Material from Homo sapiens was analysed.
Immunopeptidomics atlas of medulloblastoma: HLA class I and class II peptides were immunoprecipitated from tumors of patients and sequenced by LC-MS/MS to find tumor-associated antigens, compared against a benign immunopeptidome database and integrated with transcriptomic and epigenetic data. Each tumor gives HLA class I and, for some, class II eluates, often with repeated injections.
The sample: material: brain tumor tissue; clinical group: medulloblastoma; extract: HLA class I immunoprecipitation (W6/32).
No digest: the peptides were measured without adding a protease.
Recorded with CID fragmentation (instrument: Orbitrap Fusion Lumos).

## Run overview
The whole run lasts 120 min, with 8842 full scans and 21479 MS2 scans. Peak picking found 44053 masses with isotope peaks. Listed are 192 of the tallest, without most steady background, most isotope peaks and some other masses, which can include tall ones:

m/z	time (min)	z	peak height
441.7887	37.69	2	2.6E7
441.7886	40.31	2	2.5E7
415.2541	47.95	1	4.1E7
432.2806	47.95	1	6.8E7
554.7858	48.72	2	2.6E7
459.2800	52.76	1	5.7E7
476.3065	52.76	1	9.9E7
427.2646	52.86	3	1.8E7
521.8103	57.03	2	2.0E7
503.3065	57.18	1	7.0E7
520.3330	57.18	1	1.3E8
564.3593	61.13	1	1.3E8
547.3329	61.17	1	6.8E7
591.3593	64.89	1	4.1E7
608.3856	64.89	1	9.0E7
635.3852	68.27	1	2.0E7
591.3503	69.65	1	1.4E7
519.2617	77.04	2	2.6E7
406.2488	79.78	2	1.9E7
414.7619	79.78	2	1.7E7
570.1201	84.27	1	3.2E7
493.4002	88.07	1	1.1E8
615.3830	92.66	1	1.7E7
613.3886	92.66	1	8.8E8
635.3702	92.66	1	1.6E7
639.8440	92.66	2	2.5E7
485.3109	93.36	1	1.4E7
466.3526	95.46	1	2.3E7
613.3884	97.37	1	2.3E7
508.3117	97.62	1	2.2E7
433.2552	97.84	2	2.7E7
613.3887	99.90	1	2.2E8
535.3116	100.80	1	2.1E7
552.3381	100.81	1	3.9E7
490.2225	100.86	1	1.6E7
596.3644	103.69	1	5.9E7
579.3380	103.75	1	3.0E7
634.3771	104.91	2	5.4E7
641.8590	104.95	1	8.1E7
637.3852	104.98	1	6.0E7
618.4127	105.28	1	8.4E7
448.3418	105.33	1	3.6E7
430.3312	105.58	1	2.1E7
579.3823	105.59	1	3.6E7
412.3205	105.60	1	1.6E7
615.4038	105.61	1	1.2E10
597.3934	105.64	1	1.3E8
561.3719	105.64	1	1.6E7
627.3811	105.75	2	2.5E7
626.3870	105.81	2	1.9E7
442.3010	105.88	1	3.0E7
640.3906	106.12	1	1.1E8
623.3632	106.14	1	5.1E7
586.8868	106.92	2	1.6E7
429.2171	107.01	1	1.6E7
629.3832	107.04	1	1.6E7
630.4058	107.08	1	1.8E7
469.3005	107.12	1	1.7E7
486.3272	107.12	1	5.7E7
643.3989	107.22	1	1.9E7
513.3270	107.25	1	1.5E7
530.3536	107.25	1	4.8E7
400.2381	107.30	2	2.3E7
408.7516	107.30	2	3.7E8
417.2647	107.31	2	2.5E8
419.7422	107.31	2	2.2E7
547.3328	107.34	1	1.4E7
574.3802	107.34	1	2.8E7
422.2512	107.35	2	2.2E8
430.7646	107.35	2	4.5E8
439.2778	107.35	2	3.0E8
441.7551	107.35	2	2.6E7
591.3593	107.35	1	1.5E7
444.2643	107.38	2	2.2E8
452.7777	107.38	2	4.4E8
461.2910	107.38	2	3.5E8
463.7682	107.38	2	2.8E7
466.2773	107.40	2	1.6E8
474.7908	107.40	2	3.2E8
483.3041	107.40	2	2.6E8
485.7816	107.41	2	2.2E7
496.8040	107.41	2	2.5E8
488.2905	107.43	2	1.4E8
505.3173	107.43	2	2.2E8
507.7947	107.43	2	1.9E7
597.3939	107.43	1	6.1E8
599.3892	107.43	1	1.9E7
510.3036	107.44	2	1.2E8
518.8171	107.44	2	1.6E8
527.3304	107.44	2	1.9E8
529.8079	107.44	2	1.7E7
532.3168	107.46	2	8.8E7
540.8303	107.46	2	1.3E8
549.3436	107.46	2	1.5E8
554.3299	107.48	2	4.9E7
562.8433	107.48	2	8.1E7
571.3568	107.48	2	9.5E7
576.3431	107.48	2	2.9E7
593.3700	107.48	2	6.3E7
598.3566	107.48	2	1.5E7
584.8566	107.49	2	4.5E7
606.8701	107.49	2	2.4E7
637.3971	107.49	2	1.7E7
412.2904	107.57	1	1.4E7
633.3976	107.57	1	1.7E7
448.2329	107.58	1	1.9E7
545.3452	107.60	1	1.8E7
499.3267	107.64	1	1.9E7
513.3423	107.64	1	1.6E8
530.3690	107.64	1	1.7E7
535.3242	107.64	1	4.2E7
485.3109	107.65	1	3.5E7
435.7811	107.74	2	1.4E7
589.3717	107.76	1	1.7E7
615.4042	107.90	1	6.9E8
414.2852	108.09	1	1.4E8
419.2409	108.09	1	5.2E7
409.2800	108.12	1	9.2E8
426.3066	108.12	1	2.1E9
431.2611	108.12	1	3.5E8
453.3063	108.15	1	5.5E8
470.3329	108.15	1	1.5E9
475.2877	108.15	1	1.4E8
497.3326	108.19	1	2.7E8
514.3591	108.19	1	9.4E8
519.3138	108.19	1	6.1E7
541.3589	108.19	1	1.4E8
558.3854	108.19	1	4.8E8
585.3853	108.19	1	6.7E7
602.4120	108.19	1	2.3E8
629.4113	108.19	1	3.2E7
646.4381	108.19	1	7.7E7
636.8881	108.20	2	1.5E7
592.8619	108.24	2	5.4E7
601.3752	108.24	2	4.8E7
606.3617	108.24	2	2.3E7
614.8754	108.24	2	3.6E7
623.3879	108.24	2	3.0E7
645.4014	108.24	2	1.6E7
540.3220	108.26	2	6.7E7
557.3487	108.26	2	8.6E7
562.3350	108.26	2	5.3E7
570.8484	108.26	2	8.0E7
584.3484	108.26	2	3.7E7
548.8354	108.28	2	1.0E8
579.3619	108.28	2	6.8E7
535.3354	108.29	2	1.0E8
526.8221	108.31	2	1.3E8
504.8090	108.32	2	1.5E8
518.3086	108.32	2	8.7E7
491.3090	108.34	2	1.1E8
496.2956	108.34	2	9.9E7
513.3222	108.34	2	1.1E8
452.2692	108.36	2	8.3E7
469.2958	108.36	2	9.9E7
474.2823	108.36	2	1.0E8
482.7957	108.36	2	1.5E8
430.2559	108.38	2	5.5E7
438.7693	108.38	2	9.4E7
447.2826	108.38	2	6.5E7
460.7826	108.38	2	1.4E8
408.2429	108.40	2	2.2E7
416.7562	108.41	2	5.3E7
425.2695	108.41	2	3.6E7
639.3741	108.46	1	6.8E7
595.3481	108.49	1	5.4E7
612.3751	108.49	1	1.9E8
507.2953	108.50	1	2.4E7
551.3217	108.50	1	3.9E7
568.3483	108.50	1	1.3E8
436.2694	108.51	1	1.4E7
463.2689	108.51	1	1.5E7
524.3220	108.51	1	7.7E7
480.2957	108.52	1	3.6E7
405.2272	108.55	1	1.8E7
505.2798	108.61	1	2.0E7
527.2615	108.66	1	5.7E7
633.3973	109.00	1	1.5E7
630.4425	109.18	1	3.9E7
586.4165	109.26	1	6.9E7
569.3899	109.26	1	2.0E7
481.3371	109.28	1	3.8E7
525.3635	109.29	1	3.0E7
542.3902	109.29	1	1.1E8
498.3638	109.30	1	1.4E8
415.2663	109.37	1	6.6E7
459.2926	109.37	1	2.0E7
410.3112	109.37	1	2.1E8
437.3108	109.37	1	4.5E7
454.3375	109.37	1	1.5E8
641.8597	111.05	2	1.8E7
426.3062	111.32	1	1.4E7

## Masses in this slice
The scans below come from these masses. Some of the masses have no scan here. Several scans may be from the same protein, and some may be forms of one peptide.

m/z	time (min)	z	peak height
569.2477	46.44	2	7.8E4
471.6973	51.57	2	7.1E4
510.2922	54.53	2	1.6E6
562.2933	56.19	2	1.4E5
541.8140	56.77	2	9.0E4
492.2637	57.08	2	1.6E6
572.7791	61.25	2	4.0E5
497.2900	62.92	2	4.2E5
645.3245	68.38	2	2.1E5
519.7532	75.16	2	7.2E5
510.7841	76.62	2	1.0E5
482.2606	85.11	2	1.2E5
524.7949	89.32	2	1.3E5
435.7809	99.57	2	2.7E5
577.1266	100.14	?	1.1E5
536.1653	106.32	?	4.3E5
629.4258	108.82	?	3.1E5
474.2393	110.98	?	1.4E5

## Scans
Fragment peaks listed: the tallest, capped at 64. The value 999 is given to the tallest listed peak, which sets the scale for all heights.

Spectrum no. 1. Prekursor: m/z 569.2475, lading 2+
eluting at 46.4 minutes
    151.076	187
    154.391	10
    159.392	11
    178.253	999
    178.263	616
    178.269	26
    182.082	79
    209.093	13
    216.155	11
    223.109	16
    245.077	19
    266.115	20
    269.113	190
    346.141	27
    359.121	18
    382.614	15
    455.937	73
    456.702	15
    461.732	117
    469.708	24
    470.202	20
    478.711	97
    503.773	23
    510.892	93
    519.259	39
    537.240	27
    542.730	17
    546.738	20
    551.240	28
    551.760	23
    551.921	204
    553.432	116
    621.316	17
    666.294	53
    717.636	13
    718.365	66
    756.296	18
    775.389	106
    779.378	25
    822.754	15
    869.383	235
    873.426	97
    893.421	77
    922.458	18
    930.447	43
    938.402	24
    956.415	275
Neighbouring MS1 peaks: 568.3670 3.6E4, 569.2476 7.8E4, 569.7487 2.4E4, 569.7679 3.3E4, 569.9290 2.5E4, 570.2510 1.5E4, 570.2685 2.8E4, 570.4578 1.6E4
First choice: DENLM(ox)HISY [high]
Protein: Argininosuccinate synthase (ASS1, P00966)
Peaks accounted for:
- y(1), 182.082
- y(2), 269.113
- y(4), 519.259
- y(5), 666.294
- y(6), 779.378
- y(7), 893.421
- b(2), 245.077
- b(3), 359.121
- b(6), 756.296
- b(7), 869.383
- b(8), 956.415
- b(8)^2, 478.711
- b(8)-H2O, 938.402
- b(8)-H2O^2, 469.708
- b(8)-NH3^2, 470.202

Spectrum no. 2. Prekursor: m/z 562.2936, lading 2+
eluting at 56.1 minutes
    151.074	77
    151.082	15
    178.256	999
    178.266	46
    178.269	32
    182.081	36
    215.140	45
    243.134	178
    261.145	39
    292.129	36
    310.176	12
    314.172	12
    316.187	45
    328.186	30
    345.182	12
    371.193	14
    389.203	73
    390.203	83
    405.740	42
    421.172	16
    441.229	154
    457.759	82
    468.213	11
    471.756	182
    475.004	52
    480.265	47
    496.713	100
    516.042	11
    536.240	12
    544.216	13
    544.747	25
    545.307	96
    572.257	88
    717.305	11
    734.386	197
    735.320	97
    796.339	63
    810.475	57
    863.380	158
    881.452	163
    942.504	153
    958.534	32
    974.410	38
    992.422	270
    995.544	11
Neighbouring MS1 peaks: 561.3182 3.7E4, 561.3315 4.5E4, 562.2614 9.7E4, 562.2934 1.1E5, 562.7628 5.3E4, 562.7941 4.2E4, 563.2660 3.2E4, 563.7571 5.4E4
First choice: LEFPAREVY [fairly high]
Protein: Dedicator of cytokinesis protein 6 (DOCK6, Q96HP0)
Peaks accounted for:
- y(1), 182.081
- y(6), 734.386
- y(7), 881.452
- y(7)^2, 441.229
- b(2), 243.134
- b(3), 390.203
- b(8), 942.504
- b(8)^2, 471.756
- a(2), 215.140

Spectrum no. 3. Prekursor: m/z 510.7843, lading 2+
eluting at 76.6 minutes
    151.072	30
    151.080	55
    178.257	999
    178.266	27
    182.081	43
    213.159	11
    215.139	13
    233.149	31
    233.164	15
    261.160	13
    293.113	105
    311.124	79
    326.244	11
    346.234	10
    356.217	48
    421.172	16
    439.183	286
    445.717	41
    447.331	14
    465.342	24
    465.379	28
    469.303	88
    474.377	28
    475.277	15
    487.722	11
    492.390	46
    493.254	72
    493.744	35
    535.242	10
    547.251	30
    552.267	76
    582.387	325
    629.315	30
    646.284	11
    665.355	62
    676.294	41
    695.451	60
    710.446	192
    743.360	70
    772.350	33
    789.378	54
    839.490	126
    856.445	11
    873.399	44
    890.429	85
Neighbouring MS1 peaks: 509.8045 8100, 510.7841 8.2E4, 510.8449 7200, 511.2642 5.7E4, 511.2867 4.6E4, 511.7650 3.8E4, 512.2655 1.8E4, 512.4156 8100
First choice: IEILLQEY [high]
Protein: Fibrocystin-L (PKHD1L1, Q86WI1)
Peaks accounted for:
- y(1), 182.081
- y(2), 311.124
- y(3), 439.183
- y(4), 552.267
- y(5), 665.355
- b(3), 356.217
- b(4), 469.303
- b(5), 582.387
- b(6), 710.446
- b(7), 839.490
- y(2)-H2O, 293.113
- y(3)-H2O, 421.172
- y(4)-NH3, 535.242
- a(2), 215.139

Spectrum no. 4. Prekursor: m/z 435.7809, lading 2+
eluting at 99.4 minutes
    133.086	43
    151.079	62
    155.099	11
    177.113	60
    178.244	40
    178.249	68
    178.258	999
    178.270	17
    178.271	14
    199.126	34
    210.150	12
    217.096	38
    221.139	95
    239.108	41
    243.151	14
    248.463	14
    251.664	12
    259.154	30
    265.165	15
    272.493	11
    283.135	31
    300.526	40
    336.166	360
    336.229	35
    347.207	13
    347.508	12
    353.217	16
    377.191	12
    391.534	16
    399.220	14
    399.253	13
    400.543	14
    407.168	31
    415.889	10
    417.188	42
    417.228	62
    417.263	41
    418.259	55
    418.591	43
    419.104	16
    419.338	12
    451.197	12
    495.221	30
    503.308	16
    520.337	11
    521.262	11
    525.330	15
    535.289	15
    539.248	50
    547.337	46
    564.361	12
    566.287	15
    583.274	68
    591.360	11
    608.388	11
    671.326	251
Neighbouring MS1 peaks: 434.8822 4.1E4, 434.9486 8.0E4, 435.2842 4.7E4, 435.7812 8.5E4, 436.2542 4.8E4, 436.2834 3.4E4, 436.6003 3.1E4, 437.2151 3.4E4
First choice: unknown

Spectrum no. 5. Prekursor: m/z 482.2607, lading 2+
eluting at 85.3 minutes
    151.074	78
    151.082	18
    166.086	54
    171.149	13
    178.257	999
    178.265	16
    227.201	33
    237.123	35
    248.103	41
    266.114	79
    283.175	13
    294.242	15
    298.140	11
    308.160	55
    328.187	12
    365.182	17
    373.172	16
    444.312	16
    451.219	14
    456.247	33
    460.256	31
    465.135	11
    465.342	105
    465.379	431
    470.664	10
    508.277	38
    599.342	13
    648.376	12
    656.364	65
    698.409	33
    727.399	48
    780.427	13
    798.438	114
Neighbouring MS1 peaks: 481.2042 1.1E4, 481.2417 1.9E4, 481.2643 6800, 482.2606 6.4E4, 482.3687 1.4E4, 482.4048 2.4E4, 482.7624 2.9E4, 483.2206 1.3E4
First choice: DIVQSLAAF [high]
Protein: Bifunctional apoptosis regulator (BFAR, Q9NZS9)
Peaks accounted for:
- y(1), 166.086
- y(2), 237.123
- y(3), 308.160
- y(5), 508.277
- b(3), 328.187
- b(4), 456.247
- b(6), 656.364
- b(7), 727.399
- b(8), 798.438
- b(8)-H2O, 780.427

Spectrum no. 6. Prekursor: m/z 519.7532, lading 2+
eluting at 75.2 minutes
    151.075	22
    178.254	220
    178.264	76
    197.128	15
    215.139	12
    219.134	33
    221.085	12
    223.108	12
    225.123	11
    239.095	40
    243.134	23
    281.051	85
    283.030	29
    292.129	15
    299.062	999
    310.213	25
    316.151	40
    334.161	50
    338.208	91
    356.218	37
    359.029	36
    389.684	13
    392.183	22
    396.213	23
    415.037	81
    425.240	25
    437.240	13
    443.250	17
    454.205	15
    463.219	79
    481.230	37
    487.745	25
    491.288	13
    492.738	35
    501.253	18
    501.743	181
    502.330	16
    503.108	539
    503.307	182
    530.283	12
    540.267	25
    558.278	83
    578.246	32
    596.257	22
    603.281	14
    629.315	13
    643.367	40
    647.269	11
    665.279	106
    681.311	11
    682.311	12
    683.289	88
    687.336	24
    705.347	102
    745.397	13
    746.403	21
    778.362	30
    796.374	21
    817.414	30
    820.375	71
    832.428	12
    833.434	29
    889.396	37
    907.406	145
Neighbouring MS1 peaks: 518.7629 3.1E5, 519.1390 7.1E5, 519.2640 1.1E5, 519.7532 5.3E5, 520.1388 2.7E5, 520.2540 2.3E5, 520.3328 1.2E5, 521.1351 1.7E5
First choice: EIISDFDSL [high]
Protein: Adenylate cyclase type 3 (ADCY3, O60266)
Peaks accounted for:
- y(2), 219.134
- y(3), 334.161
- y(4), 481.230
- y(5), 596.257
- y(6), 683.289
- y(7), 796.374
- b(2), 243.134
- b(3), 356.218
- b(4), 443.250
- b(5), 558.278
- b(6), 705.347
- b(7), 820.375
- b(8), 907.406
- y(3)-H2O, 316.151
- y(4)-H2O, 463.219
- y(5)-H2O, 578.246
- y(6)-H2O, 665.279
- y(7)-H2O, 778.362
- b(2)-H2O, 225.123
- b(3)-H2O, 338.208
- b(4)-H2O, 425.240
- b(5)-H2O, 540.267
- b(6)-H2O, 687.336
- b(8)-H2O, 889.396
- a(2), 215.139
- a(5), 530.283

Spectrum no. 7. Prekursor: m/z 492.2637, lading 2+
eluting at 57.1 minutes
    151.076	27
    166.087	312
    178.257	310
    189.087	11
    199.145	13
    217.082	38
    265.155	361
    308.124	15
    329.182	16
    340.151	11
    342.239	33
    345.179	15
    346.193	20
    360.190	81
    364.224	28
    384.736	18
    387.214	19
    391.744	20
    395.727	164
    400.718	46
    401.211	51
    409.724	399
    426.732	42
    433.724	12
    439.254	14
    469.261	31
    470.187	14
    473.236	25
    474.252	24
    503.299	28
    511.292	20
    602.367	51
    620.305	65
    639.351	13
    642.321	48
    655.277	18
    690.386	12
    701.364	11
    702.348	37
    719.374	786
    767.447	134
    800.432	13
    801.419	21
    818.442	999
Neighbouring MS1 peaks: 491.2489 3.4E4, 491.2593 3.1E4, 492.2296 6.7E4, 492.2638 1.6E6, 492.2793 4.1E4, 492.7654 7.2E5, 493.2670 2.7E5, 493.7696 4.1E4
First choice: SEKQFVVF [high]
Protein: Dolichyl-diphosphooligosaccharide--protein glycosyltransferase subunit 1 (RPN1, P04843)
Peaks accounted for:
- y(1), 166.087
- y(2), 265.155
- y(3), 364.224
- y(4), 511.292
- y(5), 639.351
- y(6), 767.447
- b(2), 217.082
- b(3), 345.179
- b(4), 473.236
- b(5), 620.305
- b(6), 719.374
- b(6)^2, 360.190
- b(7), 818.442
- b(7)^2, 409.724
- b(6)-H2O, 701.364
- b(6)-NH3, 702.348
- b(7)-H2O, 800.432
- b(7)-NH3, 801.419
- b(7)-H2O^2, 400.718
- b(7)-NH3^2, 401.211
- a(2), 189.087
- int. VV, 199.145
- int. KQFV, 503.299

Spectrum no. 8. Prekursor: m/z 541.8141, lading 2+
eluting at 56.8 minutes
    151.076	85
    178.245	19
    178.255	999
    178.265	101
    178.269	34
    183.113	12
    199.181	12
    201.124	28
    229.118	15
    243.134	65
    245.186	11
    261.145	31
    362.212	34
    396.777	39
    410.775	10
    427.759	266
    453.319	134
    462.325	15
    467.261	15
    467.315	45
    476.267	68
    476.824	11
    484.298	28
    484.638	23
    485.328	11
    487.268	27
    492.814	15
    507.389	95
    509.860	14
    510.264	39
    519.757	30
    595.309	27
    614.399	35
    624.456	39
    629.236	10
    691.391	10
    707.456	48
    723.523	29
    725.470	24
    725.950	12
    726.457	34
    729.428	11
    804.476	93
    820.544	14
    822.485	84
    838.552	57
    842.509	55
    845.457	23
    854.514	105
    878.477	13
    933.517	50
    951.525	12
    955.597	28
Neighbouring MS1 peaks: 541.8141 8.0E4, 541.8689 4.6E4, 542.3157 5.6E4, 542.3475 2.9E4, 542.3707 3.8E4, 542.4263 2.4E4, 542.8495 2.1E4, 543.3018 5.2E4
First choice: EVPNRIIEI [low]
Peaks accounted for:
- y(2), 261.145
- y(7), 854.514
- y(7)^2, 427.759
- b(2), 229.118
- b(7), 822.485
- b(8), 951.525
- b(8)^2, 476.267
- y(2)-H2O, 243.134
- b(6)-H2O, 691.391
- b(7)-H2O, 804.476
- b(8)-H2O, 933.517
- b(8)-H2O^2, 467.261
- a(2), 201.124

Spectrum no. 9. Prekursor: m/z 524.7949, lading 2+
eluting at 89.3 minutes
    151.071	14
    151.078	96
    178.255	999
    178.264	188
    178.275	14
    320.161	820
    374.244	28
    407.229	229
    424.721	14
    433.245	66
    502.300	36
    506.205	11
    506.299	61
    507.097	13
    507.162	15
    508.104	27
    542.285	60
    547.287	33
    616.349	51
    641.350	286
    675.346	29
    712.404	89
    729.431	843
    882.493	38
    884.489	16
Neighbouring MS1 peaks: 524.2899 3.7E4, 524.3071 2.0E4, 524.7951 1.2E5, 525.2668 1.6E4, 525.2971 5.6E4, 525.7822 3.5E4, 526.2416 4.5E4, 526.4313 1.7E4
First choice: FIIQNIPGF [high]
Protein: Testis-specific Y-encoded-like protein 4 (TSPYL4, Q9UJ04) (or a close relative)
Peaks accounted for:
- y(3), 320.161
- y(4), 433.245
- y(5), 547.287
- y(6), 675.346
- b(3), 374.244
- b(4), 502.300
- b(5), 616.349
- b(6), 729.431
- y(8)-NH3, 884.489
- b(6)-NH3, 712.404

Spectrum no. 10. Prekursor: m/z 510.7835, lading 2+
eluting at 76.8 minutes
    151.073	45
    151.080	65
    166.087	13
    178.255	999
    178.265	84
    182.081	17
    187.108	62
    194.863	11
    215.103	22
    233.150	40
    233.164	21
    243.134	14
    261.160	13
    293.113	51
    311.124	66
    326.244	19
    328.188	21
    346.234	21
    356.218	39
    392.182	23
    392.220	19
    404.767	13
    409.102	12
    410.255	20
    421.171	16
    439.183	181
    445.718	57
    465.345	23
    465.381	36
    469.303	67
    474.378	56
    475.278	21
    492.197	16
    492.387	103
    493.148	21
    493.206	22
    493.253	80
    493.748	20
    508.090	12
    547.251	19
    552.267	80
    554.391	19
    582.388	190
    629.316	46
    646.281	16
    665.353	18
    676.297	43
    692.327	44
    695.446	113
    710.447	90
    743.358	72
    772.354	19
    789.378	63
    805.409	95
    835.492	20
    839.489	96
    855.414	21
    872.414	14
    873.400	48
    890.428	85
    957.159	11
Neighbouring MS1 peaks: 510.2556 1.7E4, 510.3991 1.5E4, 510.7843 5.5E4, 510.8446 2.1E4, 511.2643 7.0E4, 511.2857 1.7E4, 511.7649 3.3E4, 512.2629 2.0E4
The same precursor as scan 3 and at about the same time. Recurring here: that scan's b(5), b(6), b(7), y(1), y(2), y(3), y(4) and y(5).
First choice: IEILLQEY [high]
Protein: Fibrocystin-L (PKHD1L1, Q86WI1)
Peaks accounted for:
- y(1), 182.081
- y(2), 311.124
- y(3), 439.183
- y(4), 552.267
- y(5), 665.353
- b(2), 243.134
- b(3), 356.218
- b(4), 469.303
- b(5), 582.388
- b(6), 710.447
- b(7), 839.489
- y(2)-H2O, 293.113
- y(3)-H2O, 421.171
- a(5), 554.391

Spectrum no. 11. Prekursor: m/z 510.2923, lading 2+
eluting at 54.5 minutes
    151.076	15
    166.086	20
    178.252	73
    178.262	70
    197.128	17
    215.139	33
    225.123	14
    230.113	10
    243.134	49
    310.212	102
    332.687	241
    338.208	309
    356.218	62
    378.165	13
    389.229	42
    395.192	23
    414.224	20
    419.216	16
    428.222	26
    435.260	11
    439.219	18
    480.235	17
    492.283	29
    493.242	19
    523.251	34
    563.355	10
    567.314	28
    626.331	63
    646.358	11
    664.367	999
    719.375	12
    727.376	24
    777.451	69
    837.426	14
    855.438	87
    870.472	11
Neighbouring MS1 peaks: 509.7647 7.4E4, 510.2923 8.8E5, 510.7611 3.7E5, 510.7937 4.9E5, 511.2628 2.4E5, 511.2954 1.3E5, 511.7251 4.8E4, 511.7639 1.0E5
First choice: EIIPKYGSI [high]
Protein: Fibrocystin-L (PKHD1L1, Q86WI1)
Peaks accounted for:
- y(4), 439.219
- y(5), 567.314
- y(6), 664.367
- y(6)^2, 332.687
- y(7), 777.451
- y(7)^2, 389.229
- b(2), 243.134
- b(3), 356.218
- y(6)-H2O, 646.358
- b(2)-H2O, 225.123
- b(3)-H2O, 338.208
- b(4)-H2O, 435.260
- b(5)-H2O, 563.355
- b(8)-H2O, 870.472
- a(2), 215.139
Likely interfering peptide: FEHIVTQF, charge 2, m/z 510.76; its peaks: y(1) 166.086, y(3) 395.192, b(5) 626.331, b(6) 727.376, b(7) 855.438

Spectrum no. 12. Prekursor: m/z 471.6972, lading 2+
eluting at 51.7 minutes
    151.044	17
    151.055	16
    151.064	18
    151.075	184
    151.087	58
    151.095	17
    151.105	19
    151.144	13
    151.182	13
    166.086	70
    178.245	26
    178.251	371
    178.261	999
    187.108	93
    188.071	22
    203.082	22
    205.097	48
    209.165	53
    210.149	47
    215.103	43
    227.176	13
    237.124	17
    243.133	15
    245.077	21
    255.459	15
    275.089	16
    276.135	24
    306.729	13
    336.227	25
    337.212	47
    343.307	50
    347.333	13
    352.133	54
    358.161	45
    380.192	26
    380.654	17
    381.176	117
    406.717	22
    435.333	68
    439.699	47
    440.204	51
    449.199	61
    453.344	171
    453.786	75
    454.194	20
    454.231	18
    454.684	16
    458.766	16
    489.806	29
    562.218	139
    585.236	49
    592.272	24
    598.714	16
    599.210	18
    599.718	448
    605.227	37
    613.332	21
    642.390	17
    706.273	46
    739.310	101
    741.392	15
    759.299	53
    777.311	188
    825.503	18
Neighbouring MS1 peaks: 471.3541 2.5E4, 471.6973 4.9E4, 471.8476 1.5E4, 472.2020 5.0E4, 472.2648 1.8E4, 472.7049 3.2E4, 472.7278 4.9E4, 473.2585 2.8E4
First choice: DELGM(ox)GSAF [high]
Protein: Fibrocystin-L (PKHD1L1, Q86WI1)
Peaks accounted for:
- y(1), 166.086
- y(2), 237.124
- y(4), 381.176
- y(6), 585.236
- b(2), 245.077
- b(3), 358.161
- b(5), 562.218
- b(7), 706.273
- b(8), 777.311
- b(8)-H2O, 759.299
- parent-CH4SO^2, 439.699
- parent-CH4SO^2 M+1, 440.204

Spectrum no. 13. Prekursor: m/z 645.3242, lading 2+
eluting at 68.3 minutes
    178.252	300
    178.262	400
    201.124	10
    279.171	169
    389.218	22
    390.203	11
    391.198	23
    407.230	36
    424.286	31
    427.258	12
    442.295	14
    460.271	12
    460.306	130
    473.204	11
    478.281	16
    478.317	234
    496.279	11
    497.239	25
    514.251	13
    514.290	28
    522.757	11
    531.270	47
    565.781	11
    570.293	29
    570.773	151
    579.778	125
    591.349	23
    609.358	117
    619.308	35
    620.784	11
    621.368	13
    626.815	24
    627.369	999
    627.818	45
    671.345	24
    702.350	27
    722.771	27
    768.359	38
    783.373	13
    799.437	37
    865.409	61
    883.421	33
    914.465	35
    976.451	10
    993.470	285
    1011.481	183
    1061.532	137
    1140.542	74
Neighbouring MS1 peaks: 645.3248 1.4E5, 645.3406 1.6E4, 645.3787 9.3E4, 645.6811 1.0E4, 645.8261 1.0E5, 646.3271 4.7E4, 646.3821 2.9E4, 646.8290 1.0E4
First choice: EVFDKTYQFL [high]
Protein: Ribosomal RNA processing protein 36 homolog (RRP36, Q96EU6)
Peaks accounted for:
- y(2), 279.171
- y(3), 407.230
- y(4), 570.293
- y(5), 671.345
- y(6), 799.437
- y(7), 914.465
- y(8), 1061.532
- y(8)^2, 531.270
- b(5), 619.308
- b(7), 883.421
- b(8), 1011.481
- b(9)^2, 579.778
- y(3)-H2O, 389.218
- y(3)-NH3, 390.203
- y(8)-NH3^2, 522.757
- b(4)-H2O, 473.204
- b(6)-H2O, 702.350
- b(7)-H2O, 865.409
- b(8)-H2O, 993.470
- b(8)-H2O^2, 497.239
- b(9)-H2O, 1140.542
- b(9)-H2O^2, 570.773
- a(2), 201.124
- int. FDK, 391.198

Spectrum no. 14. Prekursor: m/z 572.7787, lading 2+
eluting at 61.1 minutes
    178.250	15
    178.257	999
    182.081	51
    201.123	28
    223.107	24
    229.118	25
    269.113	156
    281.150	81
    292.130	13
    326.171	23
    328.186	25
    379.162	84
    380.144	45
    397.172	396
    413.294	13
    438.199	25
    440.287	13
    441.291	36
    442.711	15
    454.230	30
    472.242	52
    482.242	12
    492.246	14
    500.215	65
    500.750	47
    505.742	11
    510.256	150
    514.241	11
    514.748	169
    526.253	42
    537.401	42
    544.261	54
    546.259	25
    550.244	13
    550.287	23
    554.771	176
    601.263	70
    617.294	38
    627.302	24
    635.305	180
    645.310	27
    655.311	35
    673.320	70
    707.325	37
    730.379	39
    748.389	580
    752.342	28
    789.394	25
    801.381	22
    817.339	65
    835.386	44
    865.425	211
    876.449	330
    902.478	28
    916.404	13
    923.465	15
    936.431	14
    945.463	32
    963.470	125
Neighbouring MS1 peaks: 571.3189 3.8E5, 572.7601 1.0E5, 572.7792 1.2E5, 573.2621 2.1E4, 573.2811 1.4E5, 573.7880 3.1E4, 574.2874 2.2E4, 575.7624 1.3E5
First choice: EITQYIQSY [high]
Protein: Baculoviral IAP repeat-containing protein 1 (NAIP, Q13075)
Peaks accounted for:
- y(1), 182.081
- y(2), 269.113
- y(3), 397.172
- y(4), 510.256
- y(5), 673.320
- y(6), 801.381
- b(4), 472.242
- b(5), 635.305
- b(6), 748.389
- b(7), 876.449
- y(3)-H2O, 379.162
- y(3)-NH3, 380.144
- y(4)-H2O, 492.246
- y(5)-H2O, 655.311
- b(3)-H2O, 326.171
- b(4)-H2O, 454.230
- b(5)-H2O, 617.294
- b(6)-H2O, 730.379
- b(8)-H2O, 945.463
- int. QY, 292.130

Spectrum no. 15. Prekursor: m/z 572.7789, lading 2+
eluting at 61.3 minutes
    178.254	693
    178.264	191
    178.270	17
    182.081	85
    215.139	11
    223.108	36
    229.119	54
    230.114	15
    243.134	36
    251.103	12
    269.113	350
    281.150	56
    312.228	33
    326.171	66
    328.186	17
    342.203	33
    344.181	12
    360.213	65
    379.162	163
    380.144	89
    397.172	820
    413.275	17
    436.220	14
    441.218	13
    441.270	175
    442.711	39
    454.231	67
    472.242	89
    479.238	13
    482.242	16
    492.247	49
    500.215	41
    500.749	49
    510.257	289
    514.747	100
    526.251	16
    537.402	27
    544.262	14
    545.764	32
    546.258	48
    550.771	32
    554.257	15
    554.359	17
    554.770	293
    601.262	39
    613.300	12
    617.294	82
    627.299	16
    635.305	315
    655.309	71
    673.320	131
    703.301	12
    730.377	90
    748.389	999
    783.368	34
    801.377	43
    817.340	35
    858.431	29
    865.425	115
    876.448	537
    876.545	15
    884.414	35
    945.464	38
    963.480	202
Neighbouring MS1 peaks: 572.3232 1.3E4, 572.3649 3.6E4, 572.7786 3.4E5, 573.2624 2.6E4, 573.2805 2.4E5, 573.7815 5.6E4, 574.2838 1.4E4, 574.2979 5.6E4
The same precursor as scan 14 and at about the same time. The peaks in common include scan 14's b(6), b(7), y(1), y(2), y(3), y(4), y(5) and y(6).
First choice: EITQYIQSY [high]
Protein: Baculoviral IAP repeat-containing protein 1 (NAIP, Q13075)
Peaks accounted for:
- y(1), 182.081
- y(2), 269.113
- y(3), 397.172
- y(4), 510.257
- y(5), 673.320
- y(6), 801.377
- b(2), 243.134
- b(3), 344.181
- b(4), 472.242
- b(5), 635.305
- b(6), 748.389
- b(7), 876.448
- b(8), 963.480
- y(2)-H2O, 251.103
- y(3)-H2O, 379.162
- y(3)-NH3, 380.144
- y(4)-H2O, 492.247
- y(5)-H2O, 655.309
- y(6)-H2O, 783.368
- y(7)-H2O, 884.414
- b(3)-H2O, 326.171
- b(4)-H2O, 454.231
- b(5)-H2O, 617.294
- b(6)-H2O, 730.377
- b(7)-H2O, 858.431
- b(8)-H2O, 945.464
- a(2), 215.139
- int. TQ, 230.114

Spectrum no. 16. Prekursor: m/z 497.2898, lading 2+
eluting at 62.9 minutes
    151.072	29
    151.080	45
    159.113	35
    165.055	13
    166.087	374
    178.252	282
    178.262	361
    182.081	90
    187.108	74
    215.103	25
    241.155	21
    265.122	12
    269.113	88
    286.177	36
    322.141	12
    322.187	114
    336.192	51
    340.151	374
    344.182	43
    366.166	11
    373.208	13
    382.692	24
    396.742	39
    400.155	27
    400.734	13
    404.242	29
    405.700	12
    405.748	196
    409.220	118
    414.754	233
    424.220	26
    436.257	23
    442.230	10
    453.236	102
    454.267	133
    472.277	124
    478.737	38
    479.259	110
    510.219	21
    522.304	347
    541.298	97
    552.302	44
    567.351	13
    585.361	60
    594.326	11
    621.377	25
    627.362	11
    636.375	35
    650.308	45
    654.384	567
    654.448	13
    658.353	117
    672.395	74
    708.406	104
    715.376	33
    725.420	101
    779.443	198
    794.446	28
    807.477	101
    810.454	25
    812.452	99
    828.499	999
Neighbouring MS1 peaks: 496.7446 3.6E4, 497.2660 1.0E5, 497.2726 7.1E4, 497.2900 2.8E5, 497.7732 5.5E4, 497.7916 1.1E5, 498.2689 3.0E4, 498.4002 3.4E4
First choice: SVVSVISRF [high]
Protein: Dolichyl-diphosphooligosaccharide--protein glycosyltransferase subunit DAD1 (DAD1, P61803)
Peaks accounted for:
- y(1), 166.087
- y(2), 322.187
- y(3), 409.220
- y(4), 522.304
- y(5), 621.377
- y(6), 708.406
- y(7), 807.477
- y(7)^2, 404.242
- b(2), 187.108
- b(3), 286.177
- b(4), 373.208
- b(5), 472.277
- b(6), 585.361
- b(7), 672.395
- b(8), 828.499
- b(8)^2, 414.754
- b(5)-H2O, 454.267
- b(6)-H2O, 567.351
- b(7)-H2O, 654.384
- b(8)-H2O^2, 405.748
- a(2), 159.113
Likely interfering peptide: DVSRSIGLF, charge 2, m/z 497.27; its peaks: b(2) 215.103, y(3) 336.192, b(6) 658.353, b(7) 715.376, y(7) 779.443

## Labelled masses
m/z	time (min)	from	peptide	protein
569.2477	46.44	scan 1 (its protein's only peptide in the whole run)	DENLM(ox)HISY	ASS1 (rests on one peptide)
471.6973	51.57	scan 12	DELGM(ox)GSAF	PKHD1L1
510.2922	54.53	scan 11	EIIPKYGSI	PKHD1L1
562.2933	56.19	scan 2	LEFPAREVY	DOCK6
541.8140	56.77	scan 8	EVPNRIIEI (uncertain)	-
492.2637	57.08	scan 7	SEKQFVVF	RPN1
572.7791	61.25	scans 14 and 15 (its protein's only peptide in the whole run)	EITQYIQSY	NAIP (rests on one peptide)
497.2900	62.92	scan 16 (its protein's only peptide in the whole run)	SVVSVISRF	DAD1 (rests on one peptide)
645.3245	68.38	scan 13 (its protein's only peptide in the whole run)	EVFDKTYQFL	RRP36 (rests on one peptide)
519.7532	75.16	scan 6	EIISDFDSL	ADCY3
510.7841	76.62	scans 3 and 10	IEILLQEY	PKHD1L1
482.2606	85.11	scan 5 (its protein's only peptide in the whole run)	DIVQSLAAF	BFAR (rests on one peptide)
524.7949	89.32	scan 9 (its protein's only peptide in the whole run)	FIIQNIPGF	TSPYL4 (or a close relative) (rests on one peptide)
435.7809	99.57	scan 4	unlabelled	-
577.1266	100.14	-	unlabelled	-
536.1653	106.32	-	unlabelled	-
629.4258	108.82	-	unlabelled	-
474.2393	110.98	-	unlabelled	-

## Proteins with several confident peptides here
- Scans 3, 10, 11 and 12: 3 peptides of Fibrocystin-L (PKHD1L1, Q86WI1). These scans cover residues 35-43, 461-468 and 2714-2722 of its 4243 residues.